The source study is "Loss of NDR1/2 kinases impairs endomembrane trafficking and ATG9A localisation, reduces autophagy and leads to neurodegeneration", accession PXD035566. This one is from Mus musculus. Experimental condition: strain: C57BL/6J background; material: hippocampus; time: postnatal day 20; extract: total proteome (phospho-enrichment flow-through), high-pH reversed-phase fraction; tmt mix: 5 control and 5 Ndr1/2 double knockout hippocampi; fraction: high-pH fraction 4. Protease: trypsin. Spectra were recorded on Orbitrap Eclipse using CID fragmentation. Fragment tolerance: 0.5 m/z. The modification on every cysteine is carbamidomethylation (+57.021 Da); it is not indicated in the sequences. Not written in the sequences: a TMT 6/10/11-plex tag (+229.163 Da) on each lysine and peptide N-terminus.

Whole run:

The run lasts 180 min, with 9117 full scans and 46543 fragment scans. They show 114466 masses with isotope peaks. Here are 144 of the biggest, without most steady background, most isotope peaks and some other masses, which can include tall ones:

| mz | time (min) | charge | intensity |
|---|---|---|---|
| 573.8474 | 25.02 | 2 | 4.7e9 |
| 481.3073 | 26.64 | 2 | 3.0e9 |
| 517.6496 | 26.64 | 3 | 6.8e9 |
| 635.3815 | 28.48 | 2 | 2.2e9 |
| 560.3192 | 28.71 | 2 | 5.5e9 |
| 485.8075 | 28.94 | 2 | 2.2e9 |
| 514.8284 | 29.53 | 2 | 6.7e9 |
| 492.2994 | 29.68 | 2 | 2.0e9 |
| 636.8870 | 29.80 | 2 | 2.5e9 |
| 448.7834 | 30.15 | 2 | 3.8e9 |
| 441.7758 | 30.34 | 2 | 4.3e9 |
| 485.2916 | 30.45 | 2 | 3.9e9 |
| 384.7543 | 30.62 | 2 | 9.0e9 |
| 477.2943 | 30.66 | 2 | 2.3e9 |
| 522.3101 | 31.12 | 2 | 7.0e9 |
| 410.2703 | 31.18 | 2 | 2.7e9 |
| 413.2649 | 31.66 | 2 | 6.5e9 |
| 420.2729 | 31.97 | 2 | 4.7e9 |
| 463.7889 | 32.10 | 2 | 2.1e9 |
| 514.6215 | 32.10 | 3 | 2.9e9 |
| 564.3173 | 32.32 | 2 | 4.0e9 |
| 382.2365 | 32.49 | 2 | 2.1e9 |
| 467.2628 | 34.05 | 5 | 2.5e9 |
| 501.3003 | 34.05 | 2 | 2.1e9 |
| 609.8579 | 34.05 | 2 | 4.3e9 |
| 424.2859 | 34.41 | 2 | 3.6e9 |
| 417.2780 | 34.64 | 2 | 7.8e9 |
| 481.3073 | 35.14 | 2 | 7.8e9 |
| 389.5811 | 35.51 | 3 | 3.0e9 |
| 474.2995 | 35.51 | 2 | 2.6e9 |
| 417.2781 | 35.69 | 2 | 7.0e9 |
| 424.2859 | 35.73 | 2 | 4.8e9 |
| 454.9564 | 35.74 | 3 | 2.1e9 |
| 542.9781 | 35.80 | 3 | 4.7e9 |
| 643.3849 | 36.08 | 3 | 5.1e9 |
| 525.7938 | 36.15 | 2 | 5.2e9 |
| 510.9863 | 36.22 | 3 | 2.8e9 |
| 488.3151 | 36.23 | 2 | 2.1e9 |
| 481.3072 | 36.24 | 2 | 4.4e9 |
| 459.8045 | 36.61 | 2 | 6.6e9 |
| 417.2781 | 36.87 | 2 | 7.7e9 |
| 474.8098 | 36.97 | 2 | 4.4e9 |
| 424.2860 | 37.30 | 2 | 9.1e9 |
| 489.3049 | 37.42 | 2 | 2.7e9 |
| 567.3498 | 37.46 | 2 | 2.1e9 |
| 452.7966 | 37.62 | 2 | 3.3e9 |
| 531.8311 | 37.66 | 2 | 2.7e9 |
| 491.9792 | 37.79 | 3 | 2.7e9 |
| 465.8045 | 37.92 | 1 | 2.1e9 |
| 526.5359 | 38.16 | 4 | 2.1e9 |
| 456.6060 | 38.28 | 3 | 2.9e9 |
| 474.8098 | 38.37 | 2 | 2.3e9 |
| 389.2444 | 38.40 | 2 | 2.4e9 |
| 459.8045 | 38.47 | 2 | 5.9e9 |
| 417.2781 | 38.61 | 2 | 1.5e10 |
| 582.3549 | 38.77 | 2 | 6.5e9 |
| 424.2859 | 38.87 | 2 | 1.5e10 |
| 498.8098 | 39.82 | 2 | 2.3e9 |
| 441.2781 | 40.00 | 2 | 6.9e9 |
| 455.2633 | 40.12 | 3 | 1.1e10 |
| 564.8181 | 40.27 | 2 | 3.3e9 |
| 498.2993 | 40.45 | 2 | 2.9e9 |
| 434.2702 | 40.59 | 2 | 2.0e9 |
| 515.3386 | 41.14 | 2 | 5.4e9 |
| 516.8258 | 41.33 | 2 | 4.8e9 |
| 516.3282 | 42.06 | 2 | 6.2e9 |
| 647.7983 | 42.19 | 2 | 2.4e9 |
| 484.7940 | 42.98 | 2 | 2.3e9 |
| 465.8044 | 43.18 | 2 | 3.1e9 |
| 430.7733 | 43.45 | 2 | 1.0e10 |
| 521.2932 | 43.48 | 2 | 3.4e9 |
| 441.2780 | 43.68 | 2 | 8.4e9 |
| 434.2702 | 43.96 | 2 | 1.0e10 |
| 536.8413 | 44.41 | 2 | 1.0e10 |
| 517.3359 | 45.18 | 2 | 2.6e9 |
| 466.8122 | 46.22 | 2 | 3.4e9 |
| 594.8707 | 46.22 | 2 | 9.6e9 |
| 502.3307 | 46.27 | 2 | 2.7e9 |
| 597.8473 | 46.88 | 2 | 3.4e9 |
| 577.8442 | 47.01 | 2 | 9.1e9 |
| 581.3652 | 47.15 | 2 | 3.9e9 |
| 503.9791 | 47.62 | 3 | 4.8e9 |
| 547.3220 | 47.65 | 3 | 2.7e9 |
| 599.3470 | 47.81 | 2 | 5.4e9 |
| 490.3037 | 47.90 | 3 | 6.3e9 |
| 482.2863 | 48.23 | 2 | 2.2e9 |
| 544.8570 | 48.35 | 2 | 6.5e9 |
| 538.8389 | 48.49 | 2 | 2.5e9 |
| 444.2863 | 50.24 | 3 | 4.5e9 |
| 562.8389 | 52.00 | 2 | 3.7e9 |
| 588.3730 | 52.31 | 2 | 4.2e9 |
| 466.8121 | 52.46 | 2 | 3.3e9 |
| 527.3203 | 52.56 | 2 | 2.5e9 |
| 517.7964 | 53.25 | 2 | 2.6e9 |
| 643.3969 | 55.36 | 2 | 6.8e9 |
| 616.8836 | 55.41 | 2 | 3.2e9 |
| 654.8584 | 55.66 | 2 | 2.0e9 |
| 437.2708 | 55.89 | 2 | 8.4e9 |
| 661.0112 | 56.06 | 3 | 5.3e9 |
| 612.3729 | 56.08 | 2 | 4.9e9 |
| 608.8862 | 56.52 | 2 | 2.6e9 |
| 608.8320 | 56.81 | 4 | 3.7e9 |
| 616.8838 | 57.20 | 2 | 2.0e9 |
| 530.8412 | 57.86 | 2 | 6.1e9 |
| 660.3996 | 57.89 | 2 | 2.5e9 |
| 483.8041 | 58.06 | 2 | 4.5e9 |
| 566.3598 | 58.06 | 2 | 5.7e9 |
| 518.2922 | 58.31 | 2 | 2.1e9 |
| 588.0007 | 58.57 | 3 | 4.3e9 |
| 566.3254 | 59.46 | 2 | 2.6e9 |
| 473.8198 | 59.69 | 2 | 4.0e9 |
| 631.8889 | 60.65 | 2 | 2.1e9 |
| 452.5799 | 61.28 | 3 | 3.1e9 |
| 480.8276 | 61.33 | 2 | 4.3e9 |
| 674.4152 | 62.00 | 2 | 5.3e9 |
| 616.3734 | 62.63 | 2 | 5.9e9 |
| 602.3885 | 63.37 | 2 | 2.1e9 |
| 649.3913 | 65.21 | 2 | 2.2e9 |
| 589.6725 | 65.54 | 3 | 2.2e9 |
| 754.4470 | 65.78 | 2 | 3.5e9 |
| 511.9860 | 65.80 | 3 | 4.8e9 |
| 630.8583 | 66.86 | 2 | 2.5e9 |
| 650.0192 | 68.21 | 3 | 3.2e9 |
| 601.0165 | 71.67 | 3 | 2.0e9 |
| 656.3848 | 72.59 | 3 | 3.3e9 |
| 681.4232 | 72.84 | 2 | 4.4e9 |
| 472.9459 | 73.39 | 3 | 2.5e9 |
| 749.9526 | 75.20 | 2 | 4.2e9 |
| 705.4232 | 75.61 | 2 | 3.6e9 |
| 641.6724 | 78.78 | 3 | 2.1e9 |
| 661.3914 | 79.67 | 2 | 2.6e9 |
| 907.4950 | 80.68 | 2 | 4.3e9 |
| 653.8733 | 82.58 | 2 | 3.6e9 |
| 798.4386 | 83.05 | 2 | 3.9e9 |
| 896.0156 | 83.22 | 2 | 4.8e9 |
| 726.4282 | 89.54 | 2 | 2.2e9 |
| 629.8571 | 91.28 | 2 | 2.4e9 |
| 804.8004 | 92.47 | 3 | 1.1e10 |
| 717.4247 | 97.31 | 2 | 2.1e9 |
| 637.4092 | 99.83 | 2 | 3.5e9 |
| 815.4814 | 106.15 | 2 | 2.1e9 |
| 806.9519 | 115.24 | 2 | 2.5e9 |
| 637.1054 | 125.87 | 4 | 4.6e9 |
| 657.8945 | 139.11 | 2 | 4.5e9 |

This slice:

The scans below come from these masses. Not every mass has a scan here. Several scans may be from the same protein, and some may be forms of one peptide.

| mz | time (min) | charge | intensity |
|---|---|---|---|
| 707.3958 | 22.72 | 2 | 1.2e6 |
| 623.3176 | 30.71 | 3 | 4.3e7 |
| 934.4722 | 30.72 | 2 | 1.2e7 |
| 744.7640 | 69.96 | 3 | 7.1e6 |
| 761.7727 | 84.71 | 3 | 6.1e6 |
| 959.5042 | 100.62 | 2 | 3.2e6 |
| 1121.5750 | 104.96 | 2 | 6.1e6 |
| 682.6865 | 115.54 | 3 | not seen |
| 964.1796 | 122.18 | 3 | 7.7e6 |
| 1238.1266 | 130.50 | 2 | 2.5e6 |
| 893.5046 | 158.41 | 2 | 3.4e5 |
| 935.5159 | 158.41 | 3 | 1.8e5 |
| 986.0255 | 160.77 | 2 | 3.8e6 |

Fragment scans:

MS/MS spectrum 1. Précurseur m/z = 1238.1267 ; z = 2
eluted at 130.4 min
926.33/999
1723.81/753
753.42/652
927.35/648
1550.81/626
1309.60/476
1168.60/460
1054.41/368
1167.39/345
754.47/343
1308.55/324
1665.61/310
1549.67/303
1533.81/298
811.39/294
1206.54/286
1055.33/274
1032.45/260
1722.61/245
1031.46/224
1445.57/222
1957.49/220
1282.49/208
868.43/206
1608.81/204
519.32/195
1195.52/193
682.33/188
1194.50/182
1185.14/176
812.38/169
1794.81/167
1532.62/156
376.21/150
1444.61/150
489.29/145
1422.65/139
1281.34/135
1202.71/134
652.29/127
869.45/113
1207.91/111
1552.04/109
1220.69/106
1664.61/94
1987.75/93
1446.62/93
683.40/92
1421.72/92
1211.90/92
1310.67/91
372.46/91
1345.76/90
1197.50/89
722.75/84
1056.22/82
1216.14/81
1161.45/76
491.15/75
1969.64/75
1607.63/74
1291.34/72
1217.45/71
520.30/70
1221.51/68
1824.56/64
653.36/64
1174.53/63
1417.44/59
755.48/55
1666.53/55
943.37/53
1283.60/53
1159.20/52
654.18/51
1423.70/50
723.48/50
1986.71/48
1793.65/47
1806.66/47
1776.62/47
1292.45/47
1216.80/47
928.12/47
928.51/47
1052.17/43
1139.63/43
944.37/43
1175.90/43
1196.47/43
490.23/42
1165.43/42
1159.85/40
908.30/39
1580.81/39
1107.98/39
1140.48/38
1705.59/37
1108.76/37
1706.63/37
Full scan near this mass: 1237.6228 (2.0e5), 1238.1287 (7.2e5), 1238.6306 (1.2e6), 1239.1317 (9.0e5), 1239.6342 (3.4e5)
Assigned peaks: 376.21 -> y1+ +K; 489.29 -> y2+ +I; 652.29 -> y3+ +Y; 753.42 -> y4+ +T; 868.43 -> y5+ +D; 1031.46 -> y6+ +Y; 1194.50 -> y7+ +Y; 1308.55 -> y8+ +N; 1421.72 -> y9+ +I; 1549.67 -> y10+ +Q; 1664.61 -> y11+ +D; 1793.65 -> y12+ +E; 519.32 -> b3+ +AAF; 682.33 -> b4+ +Y; 811.39 -> b5+ +E; 926.33 -> b6+ +D; 1054.41 -> b7+ +Q; 1167.39 -> b8+ +I; 1444.61 -> b10+ +NY; 1607.63 -> b11+ +Y; 1722.61 -> b12+ +D; 1986.71 -> b14+ +TY; 1532.62 -> y10-NH3+; 908.30 -> b6-H2O+; 1705.59 -> b12-NH3+; 1806.66 -> b13-NH3+; 491.15 -> a3+; 490.23 -> y2+ M+1; 520.30 -> b3+ M+1; 653.36 -> y3+ M+1; 683.40 -> b4+ M+1; 754.47 -> y4+ M+1; 812.38 -> b5+ M+1; 869.45 -> y5+ M+1; 927.35 -> b6+ M+1; 1055.33 -> b7+ M+1; 1706.63 -> b12-NH3+ M+1
Matches:
  AAFYEDQINYYDTYIK (confidence 0.99)

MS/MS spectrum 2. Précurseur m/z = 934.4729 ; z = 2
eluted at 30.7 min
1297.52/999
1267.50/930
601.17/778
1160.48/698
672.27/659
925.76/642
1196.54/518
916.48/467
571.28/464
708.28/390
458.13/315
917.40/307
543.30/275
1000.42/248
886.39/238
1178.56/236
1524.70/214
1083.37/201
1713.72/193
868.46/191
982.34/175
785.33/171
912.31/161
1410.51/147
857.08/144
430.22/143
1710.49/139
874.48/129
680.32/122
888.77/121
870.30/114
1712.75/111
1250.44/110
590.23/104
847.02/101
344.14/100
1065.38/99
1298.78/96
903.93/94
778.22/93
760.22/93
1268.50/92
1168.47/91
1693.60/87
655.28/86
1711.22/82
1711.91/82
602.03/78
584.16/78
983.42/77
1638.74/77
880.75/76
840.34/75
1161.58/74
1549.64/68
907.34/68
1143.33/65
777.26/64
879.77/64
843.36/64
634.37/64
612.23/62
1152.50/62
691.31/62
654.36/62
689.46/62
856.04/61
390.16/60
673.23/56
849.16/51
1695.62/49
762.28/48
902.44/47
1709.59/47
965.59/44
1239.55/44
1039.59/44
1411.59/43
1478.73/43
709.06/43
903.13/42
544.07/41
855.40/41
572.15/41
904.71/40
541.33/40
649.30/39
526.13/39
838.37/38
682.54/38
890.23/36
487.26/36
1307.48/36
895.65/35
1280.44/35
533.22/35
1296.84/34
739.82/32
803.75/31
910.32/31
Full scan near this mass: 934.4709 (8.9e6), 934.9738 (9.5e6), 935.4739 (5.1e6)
Assigned peaks: 390.16 -> y4+; 601.17 -> y6+ +PN; 672.27 -> y7+ +A; 785.33 -> y8+ +I; 886.39 -> y9+ +T; 1000.42 -> y10+ +N; 1160.48 -> y11+ +C; 1297.52 -> y12+ +H; 649.30 -> y12++; 1410.51 -> y13+ +I; 1524.70 -> y14+ +N; 344.14 -> b1+ +N; 458.13 -> b2+ +N; 571.28 -> b3+ +I; 708.28 -> b4+ +H; 982.34 -> b6+ +CN; 1083.37 -> b7+ +T; 1196.54 -> b8+ +I; 1267.50 -> b9+ +A; 1478.73 -> b11+ +PN; 1549.64 -> b12+ +A; 1693.60 -> b14+ +GS; 584.16 -> y6-NH3+; 655.28 -> y7-NH3+; 1280.44 -> y12-NH3+; 691.31 -> b4-NH3+; 1065.38 -> b7-H2O+; 1178.56 -> b8-H2O+; 1250.44 -> b9-NH3+; 430.22 -> a2+; 543.30 -> a3+; 680.32 -> a4+; 840.34 -> a5+; 1168.47 -> a8+; 1239.55 -> a9+; 868.46 -> b5+ or y9-H2O+; 925.76 -> precursor-H2O++; 572.15 -> b3+ M+1; 602.03 -> y6+ M+1; 673.23 -> y7+ M+1; 1161.58 -> y11+ M+1; 1268.50 -> b9+ M+1; 1411.59 -> y13+ M+1
Matches:
  NNIHCNTIAPNAGSR (confidence 0.99)

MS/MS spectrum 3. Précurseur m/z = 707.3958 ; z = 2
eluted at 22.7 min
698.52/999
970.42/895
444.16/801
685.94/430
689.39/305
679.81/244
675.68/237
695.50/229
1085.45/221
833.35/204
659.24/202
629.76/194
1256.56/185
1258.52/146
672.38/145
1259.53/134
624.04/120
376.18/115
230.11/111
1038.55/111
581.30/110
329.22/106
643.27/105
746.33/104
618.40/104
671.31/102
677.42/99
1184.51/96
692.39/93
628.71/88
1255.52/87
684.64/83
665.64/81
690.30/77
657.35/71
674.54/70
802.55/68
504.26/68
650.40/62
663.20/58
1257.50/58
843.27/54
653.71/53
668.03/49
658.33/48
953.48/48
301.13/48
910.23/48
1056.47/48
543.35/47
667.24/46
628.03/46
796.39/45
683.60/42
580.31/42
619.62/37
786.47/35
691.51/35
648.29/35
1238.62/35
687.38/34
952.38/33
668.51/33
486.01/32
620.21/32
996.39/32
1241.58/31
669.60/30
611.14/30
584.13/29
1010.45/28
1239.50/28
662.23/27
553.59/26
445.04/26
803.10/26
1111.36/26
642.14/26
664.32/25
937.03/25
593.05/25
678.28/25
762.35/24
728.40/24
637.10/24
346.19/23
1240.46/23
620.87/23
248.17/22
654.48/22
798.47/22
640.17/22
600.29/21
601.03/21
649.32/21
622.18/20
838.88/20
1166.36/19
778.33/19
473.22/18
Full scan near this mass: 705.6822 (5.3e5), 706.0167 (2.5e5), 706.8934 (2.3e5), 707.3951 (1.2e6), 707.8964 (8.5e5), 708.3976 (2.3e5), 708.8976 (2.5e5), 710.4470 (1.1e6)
Assigned peaks: 376.18 -> y1+ +K; 504.26 -> y2+ +Q; 618.40 -> y3+ +N; 746.33 -> y4+ +Q; 833.35 -> y5+ +S; 970.42 -> y6+ +H; 1085.45 -> y7+ +D; 329.22 -> b1+ +V; 444.16 -> b2+ +D; 581.30 -> b3+ +H; 796.39 -> b5+ +SQ; 1038.55 -> b7+ +NQ; 600.29 -> y3-H2O+; 952.38 -> y6-H2O+; 953.48 -> y6-NH3+; 778.33 -> b5-H2O+; 301.13 -> a1+; 1010.45 -> a7+; 698.52 -> precursor-H2O++; 445.04 -> b2+ M+1
Matches:
  VDHSQNQK (confidence 0.99)

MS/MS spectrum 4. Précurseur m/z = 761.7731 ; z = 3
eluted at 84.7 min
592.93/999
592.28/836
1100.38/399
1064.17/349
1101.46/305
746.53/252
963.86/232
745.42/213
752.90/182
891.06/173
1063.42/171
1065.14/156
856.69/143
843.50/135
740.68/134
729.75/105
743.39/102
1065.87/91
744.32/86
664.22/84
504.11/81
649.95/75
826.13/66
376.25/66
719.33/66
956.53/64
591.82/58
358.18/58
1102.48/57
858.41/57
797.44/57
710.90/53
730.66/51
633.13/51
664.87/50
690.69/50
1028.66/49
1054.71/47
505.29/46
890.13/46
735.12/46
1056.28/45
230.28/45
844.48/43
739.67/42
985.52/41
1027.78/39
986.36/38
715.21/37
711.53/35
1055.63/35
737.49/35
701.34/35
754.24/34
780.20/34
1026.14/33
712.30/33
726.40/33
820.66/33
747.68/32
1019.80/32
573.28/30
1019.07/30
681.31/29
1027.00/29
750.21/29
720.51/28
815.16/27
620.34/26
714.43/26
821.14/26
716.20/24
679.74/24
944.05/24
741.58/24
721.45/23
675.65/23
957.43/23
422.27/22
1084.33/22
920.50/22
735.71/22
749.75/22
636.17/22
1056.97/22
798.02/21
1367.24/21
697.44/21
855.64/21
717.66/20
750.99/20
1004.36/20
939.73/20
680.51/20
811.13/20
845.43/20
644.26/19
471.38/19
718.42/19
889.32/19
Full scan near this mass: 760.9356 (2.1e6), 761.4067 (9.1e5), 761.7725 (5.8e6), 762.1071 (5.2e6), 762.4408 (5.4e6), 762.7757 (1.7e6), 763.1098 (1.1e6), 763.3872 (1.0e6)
Assigned peaks: 376.25 -> y1+ +K; 504.11 -> y2+ +Q; 746.53 -> y4+ +LE; 843.50 -> y5+ +P; 956.53 -> y6+ +L; 592.28 -> y8++ +AR; 649.95 -> y9++ +D; 714.43 -> y10++ +E; 820.66 -> y12++ +VI; 963.86 -> y15++ +SQA; 573.28 -> b3+ +QSQ; 644.26 -> b4+ +A; 743.39 -> b5+ +V; 985.52 -> b7+ +IE; 1100.38 -> b8+ +D; 664.22 -> b10++ +AR; 826.13 -> b13++ +LPL; 726.40 -> b5-NH3+; 747.68 -> y4+ M+1; 844.48 -> y5+ M+1; 957.43 -> y6+ M+1; 1101.46 -> b8+ M+1
Matches:
  QSQAVIEDARLPLEQK (confidence 0.99)

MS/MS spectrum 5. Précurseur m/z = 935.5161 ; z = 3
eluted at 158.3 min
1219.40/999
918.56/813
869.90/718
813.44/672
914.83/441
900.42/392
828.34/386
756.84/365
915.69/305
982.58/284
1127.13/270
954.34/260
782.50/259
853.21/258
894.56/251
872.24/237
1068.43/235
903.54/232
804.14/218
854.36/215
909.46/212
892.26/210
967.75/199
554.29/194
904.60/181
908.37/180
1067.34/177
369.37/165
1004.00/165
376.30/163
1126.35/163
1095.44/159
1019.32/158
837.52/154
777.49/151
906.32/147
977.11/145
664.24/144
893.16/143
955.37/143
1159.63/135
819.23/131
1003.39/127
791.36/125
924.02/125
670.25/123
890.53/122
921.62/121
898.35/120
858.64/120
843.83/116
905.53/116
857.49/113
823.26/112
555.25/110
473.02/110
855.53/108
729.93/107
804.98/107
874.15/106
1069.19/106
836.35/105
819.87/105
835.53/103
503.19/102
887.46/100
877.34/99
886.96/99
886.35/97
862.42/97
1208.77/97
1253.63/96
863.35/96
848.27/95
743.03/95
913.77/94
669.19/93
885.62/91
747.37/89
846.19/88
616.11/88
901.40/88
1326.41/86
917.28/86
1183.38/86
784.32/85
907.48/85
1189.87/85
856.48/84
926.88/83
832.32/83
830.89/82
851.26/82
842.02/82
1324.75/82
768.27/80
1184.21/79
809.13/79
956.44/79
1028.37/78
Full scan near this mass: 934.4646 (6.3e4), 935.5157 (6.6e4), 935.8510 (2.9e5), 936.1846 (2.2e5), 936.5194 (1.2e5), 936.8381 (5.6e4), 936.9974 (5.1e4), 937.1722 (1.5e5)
Assigned peaks: 554.29 -> y6+; 669.19 -> y7+ +D; 782.50 -> y8+ +L; 853.21 -> y9+ +A; 954.34 -> y10+ +T; 1067.34 -> y11+ +L; 819.23 -> y16++; 756.84 -> b11++; 813.44 -> b12++ +L; 869.90 -> b13++ +I; 1126.35 -> b18++; 1183.38 -> b20++ +GG; 955.37 -> y10+ M+1
Matches:
  ALDREEQPELTLILTALDGGAPPR (confidence 0.90)

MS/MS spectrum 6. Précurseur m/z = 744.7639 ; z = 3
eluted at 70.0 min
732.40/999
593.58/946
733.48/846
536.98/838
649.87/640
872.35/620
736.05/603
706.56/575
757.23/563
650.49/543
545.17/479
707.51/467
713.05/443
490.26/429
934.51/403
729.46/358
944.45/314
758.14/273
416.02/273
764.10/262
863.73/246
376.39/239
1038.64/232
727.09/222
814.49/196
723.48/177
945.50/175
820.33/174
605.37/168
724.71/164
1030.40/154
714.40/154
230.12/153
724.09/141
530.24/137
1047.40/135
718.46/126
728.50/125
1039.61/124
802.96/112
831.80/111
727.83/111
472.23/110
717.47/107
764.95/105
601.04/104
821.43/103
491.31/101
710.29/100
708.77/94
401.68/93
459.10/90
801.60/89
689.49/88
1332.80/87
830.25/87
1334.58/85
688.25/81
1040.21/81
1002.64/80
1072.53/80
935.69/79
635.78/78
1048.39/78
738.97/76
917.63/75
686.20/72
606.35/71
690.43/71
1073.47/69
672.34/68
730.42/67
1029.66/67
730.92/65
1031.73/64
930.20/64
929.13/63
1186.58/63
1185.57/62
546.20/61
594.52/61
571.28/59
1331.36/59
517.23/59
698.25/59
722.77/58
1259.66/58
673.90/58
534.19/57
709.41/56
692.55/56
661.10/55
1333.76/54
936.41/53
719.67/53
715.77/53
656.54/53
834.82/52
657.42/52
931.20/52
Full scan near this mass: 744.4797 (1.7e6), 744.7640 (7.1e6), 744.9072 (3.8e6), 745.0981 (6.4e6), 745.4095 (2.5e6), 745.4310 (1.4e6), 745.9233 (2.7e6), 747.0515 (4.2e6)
Assigned peaks: 376.39 -> y1+ +K; 490.26 -> y2+ +N; 605.37 -> y3+ +D; 706.56 -> y4+ +T; 820.33 -> y5+ +N; 934.51 -> y6+ +N; 416.02 -> b4++; 1072.53 -> b6+ +IE; 536.98 -> b6++; 593.58 -> b7++ +I; 649.87 -> b8++ +L; 764.10 -> b10++ +NN; 872.35 -> b12++ +TD; 929.13 -> b13++ +N; 689.49 -> y4-NH3+; 1029.66 -> y7-H2O+; 472.23 -> b5++ or y2-H2O+; 814.49 -> b11++ or y13-H2O++; 738.97 -> precursor-H2O+++; 491.31 -> y2+ M+1; 606.35 -> y3+ M+1; 821.43 -> y5+ M+1; 935.69 -> y6+ M+1; 1073.47 -> b6+ M+1
Matches:
  KGGEIEILNNTDNK (confidence 0.99)

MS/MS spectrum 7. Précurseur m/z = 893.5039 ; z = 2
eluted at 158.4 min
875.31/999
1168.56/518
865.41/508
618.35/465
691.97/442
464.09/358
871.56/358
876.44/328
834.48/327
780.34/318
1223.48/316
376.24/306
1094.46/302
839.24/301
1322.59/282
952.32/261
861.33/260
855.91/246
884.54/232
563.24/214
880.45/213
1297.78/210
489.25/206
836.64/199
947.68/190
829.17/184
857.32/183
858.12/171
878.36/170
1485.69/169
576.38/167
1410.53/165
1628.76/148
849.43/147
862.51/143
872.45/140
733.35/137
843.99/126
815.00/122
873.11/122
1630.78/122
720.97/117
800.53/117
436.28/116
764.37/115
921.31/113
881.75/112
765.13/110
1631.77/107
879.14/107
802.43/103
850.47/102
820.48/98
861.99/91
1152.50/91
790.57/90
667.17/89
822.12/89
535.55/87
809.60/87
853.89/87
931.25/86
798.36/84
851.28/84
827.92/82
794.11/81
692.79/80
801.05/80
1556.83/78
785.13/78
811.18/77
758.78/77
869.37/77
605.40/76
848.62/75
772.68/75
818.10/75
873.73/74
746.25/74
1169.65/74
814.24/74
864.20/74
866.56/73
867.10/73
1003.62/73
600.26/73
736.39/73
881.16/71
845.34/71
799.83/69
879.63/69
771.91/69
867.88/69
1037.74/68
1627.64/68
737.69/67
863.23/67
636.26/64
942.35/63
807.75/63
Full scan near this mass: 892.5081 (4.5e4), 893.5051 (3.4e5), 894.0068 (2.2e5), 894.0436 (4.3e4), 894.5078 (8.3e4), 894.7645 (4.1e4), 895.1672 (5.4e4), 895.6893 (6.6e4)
Assigned peaks: none made
Matches: unidentified

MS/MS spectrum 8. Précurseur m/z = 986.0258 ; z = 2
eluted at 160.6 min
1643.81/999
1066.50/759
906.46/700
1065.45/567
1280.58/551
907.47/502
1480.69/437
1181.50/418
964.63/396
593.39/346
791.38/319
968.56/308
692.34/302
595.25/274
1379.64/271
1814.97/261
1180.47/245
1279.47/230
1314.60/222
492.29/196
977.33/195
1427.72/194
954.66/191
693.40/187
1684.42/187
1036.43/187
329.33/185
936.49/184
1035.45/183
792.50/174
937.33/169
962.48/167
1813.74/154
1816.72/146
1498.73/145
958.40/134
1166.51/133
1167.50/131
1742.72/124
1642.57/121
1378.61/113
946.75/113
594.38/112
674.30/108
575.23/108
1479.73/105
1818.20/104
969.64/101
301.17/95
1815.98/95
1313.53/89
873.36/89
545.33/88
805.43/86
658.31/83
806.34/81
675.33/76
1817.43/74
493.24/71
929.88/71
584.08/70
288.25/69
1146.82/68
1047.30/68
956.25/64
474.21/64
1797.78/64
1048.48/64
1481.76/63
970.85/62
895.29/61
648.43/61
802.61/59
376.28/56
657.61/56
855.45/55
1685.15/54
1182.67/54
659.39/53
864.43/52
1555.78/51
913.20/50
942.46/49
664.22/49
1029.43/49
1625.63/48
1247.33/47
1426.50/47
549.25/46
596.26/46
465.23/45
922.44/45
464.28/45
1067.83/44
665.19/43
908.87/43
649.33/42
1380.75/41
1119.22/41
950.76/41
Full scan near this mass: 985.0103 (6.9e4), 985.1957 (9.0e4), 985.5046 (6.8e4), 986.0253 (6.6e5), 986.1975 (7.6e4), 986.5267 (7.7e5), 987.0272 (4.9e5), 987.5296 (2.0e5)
Assigned peaks: 288.25 -> y2+ +IR; 545.33 -> y5+ +AGE; 658.31 -> y6+ +L; 805.43 -> y7+ +F; 936.49 -> y8+ +M; 1065.45 -> y9+ +E; 1180.47 -> y10+ +D; 1279.47 -> y11+ +V; 1378.61 -> y12+ +V; 329.33 -> b1+ +V; 492.29 -> b2+ +Y; 593.39 -> b3+ +T; 692.34 -> b4+ +V; 791.38 -> b5+ +V; 906.46 -> b6+ +D; 1035.45 -> b7+ +E; 1166.51 -> b8+ +M; 1313.53 -> b9+ +F; 1625.63 -> y14-NH3+; 575.23 -> b3-H2O+; 674.30 -> b4-H2O+; 301.17 -> a1+; 464.28 -> a2+; 1479.73 -> y13+ or b11-H2O+; 493.24 -> b2+ M+1; 594.38 -> b3+ M+1; 792.50 -> b5+ M+1; 907.47 -> b6+ M+1
Matches:
  VYTVVDEMFLAGEIR (confidence 0.99)

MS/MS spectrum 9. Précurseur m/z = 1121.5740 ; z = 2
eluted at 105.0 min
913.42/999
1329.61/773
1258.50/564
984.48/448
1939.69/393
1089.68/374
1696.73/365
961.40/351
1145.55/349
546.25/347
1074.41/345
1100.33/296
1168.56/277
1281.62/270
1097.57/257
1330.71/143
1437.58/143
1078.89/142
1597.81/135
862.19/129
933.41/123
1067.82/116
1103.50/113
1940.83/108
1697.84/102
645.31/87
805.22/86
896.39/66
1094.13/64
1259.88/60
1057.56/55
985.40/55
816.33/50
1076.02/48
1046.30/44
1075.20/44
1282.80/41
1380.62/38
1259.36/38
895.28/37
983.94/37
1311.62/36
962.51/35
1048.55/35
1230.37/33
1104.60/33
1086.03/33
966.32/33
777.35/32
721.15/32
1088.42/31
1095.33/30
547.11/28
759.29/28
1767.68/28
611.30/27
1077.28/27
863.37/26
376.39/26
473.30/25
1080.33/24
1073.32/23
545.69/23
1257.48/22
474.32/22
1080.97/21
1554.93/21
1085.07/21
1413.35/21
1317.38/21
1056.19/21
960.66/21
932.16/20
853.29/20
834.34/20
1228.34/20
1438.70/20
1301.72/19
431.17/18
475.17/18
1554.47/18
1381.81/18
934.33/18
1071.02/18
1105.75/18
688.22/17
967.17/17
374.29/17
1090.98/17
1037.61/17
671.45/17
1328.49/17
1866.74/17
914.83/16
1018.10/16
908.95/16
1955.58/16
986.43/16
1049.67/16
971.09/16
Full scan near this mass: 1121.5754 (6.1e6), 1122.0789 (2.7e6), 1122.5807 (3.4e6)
Assigned peaks: 759.29 -> y8+; 816.33 -> y9+ +G; 913.42 -> y10+ +P; 984.48 -> y11+ +A; 1097.57 -> y12+ +L; 1168.56 -> y13+ +A; 1281.62 -> y14+ +L; 1380.62 -> y15+ +V; 1437.58 -> y16+ +G; 1597.81 -> y17+ +C; 1696.73 -> y18+ +V; 546.25 -> b4+; 645.31 -> b5+ +V; 805.22 -> b6+ +C; 862.19 -> b7+ +G; 961.40 -> b8+ +V; 1074.41 -> b9+ +L; 1145.55 -> b10+ +A; 1258.50 -> b11+ +L; 1329.61 -> b12+ +A; 1554.93 -> b15+ +PGA; 1767.68 -> b17+ +NV; 1939.69 -> b19+ +GD; 895.28 -> y10-H2O+; 896.39 -> y10-NH3+; 966.32 -> y11-H2O+; 1311.62 -> b12-H2O+; 777.35 -> a6+; 933.41 -> a8+; 547.11 -> b4+ M+1; 863.37 -> b7+ M+1; 962.51 -> b8+ M+1; 967.17 -> y11-H2O+ M+1; 985.40 -> y11+ M+1; 1259.36 -> b11+ M+1; 1282.80 -> y14+ M+1; 1330.71 -> b12+ M+1; 1381.81 -> y15+ M+1; 1438.70 -> y16+ M+1; 1697.84 -> y18+ M+1; 1940.83 -> b19+ M+1
Matches:
  GSGDVCGVLALAPGANVGDGAR (confidence 0.99)

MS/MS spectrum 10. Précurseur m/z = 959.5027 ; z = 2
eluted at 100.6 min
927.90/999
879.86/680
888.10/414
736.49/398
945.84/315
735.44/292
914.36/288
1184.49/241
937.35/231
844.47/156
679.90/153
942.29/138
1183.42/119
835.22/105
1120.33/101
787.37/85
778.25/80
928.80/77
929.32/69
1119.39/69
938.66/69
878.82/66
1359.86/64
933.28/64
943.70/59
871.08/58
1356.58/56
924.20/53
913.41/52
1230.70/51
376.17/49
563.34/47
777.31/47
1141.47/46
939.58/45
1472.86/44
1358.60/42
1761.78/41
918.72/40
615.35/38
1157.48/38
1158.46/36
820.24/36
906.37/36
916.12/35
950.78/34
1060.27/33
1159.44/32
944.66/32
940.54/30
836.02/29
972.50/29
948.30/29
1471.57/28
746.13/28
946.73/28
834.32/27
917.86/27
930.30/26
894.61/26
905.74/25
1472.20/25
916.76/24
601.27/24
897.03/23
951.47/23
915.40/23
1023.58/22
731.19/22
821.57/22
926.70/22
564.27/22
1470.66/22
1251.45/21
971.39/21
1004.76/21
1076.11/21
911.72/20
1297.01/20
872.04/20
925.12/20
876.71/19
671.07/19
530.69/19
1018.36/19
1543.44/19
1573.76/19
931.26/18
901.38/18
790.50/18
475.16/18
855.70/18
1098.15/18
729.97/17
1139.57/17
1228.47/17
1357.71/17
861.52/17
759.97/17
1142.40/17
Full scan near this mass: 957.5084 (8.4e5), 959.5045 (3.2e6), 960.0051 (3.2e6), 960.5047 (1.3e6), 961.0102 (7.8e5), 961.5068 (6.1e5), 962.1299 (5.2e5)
Assigned peaks: 376.17 -> y1+ +K; 735.44 -> y4+ +PYV; 937.35 -> y6+ +SD; 1141.47 -> y8+ +GF; 1470.66 -> y11+ +DLT; 563.34 -> b3+ +AM[Oxidation]D; 777.31 -> b5+ +LT; 834.32 -> b6+ +G; 1183.42 -> b9+ +FSD; 564.27 -> b3+ M+1; 1142.40 -> y8+ M+1
Matches:
  AM[Oxidation]DLTGFSDPYVK (confidence 0.90)

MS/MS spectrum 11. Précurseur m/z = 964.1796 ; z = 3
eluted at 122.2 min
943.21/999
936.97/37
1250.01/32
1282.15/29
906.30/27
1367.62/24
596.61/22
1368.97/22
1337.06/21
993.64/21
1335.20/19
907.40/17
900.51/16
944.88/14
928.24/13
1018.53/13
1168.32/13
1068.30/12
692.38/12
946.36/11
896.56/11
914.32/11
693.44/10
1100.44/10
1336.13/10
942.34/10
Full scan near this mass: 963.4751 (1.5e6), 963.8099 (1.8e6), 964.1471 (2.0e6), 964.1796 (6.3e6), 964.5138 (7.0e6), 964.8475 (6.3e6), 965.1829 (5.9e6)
Assigned peaks: 596.61 -> y8++; 1282.15 -> y20++; 906.30 -> b6+; 907.40 -> b6+ M+1
Matches:
  VYTVVDEM[Oxidation]FLAGEIRETSQTK (confidence 0.90)

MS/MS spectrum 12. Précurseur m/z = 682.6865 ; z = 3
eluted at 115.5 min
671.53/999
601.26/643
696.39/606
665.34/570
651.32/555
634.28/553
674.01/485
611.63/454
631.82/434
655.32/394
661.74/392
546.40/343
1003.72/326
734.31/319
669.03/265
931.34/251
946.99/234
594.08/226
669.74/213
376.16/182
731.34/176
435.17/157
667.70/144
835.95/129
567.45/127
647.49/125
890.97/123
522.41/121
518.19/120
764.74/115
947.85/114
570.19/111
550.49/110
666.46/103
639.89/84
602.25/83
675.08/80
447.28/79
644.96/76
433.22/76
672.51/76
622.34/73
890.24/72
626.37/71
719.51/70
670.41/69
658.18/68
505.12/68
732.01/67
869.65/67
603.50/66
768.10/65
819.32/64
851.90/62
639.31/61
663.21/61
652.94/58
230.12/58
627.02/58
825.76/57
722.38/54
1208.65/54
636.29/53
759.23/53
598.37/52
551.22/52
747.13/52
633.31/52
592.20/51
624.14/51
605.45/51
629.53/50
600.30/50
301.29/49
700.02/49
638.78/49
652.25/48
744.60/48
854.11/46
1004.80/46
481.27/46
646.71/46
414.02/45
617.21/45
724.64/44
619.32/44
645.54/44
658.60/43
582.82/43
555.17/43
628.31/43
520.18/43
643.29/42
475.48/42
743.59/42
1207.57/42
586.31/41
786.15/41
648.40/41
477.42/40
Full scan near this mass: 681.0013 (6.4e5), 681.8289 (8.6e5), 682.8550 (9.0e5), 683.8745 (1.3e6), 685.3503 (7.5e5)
Assigned peaks: none made
Matches: not identified

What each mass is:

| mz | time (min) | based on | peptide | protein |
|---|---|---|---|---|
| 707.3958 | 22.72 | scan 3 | VDHSQNQK | Naa50 |
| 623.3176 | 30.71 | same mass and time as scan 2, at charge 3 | NNIHCNTIAPNAGSR | Hsd17b4 |
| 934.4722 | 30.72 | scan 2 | NNIHCNTIAPNAGSR | Hsd17b4 |
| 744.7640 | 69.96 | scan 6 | KGGEIEILNNTDNK | Iqgap2 |
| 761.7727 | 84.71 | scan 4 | QSQAVIEDARLPLEQK | Iqgap2 |
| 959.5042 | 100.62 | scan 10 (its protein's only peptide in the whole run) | AM[Oxidation]DLTGFSDPYVK | Syt3 (rests on one peptide) |
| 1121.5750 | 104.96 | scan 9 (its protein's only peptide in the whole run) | GSGDVCGVLALAPGANVGDGAR | Nat14 (rests on one peptide) |
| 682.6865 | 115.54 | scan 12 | unlabelled | - |
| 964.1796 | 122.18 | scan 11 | VYTVVDEM[Oxidation]FLAGEIRETSQTK | Ap2s1 |
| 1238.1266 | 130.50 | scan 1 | AAFYEDQINYYDTYIK | Iqgap2 |
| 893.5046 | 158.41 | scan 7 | unlabelled | - |
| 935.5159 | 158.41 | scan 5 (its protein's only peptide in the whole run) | ALDREEQPELTLILTALDGGAPPR | Pcdhb10 (rests on one peptide) |
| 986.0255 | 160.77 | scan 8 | VYTVVDEMFLAGEIR | Ap2s1 |

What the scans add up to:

- Scans 1, 4 and 6: 3 peptides of Ras GTPase-activating-like protein IQGAP2 (Iqgap2, Q3UQ44). These scans cover residues 856-869, 1355-1370 and 1432-1447 of its 1575 residues.
- Scans 8 and 11: 2 peptides of AP-2 complex subunit sigma (Ap2s1, P62743). These scans cover residues 110-130 of its 142 residues.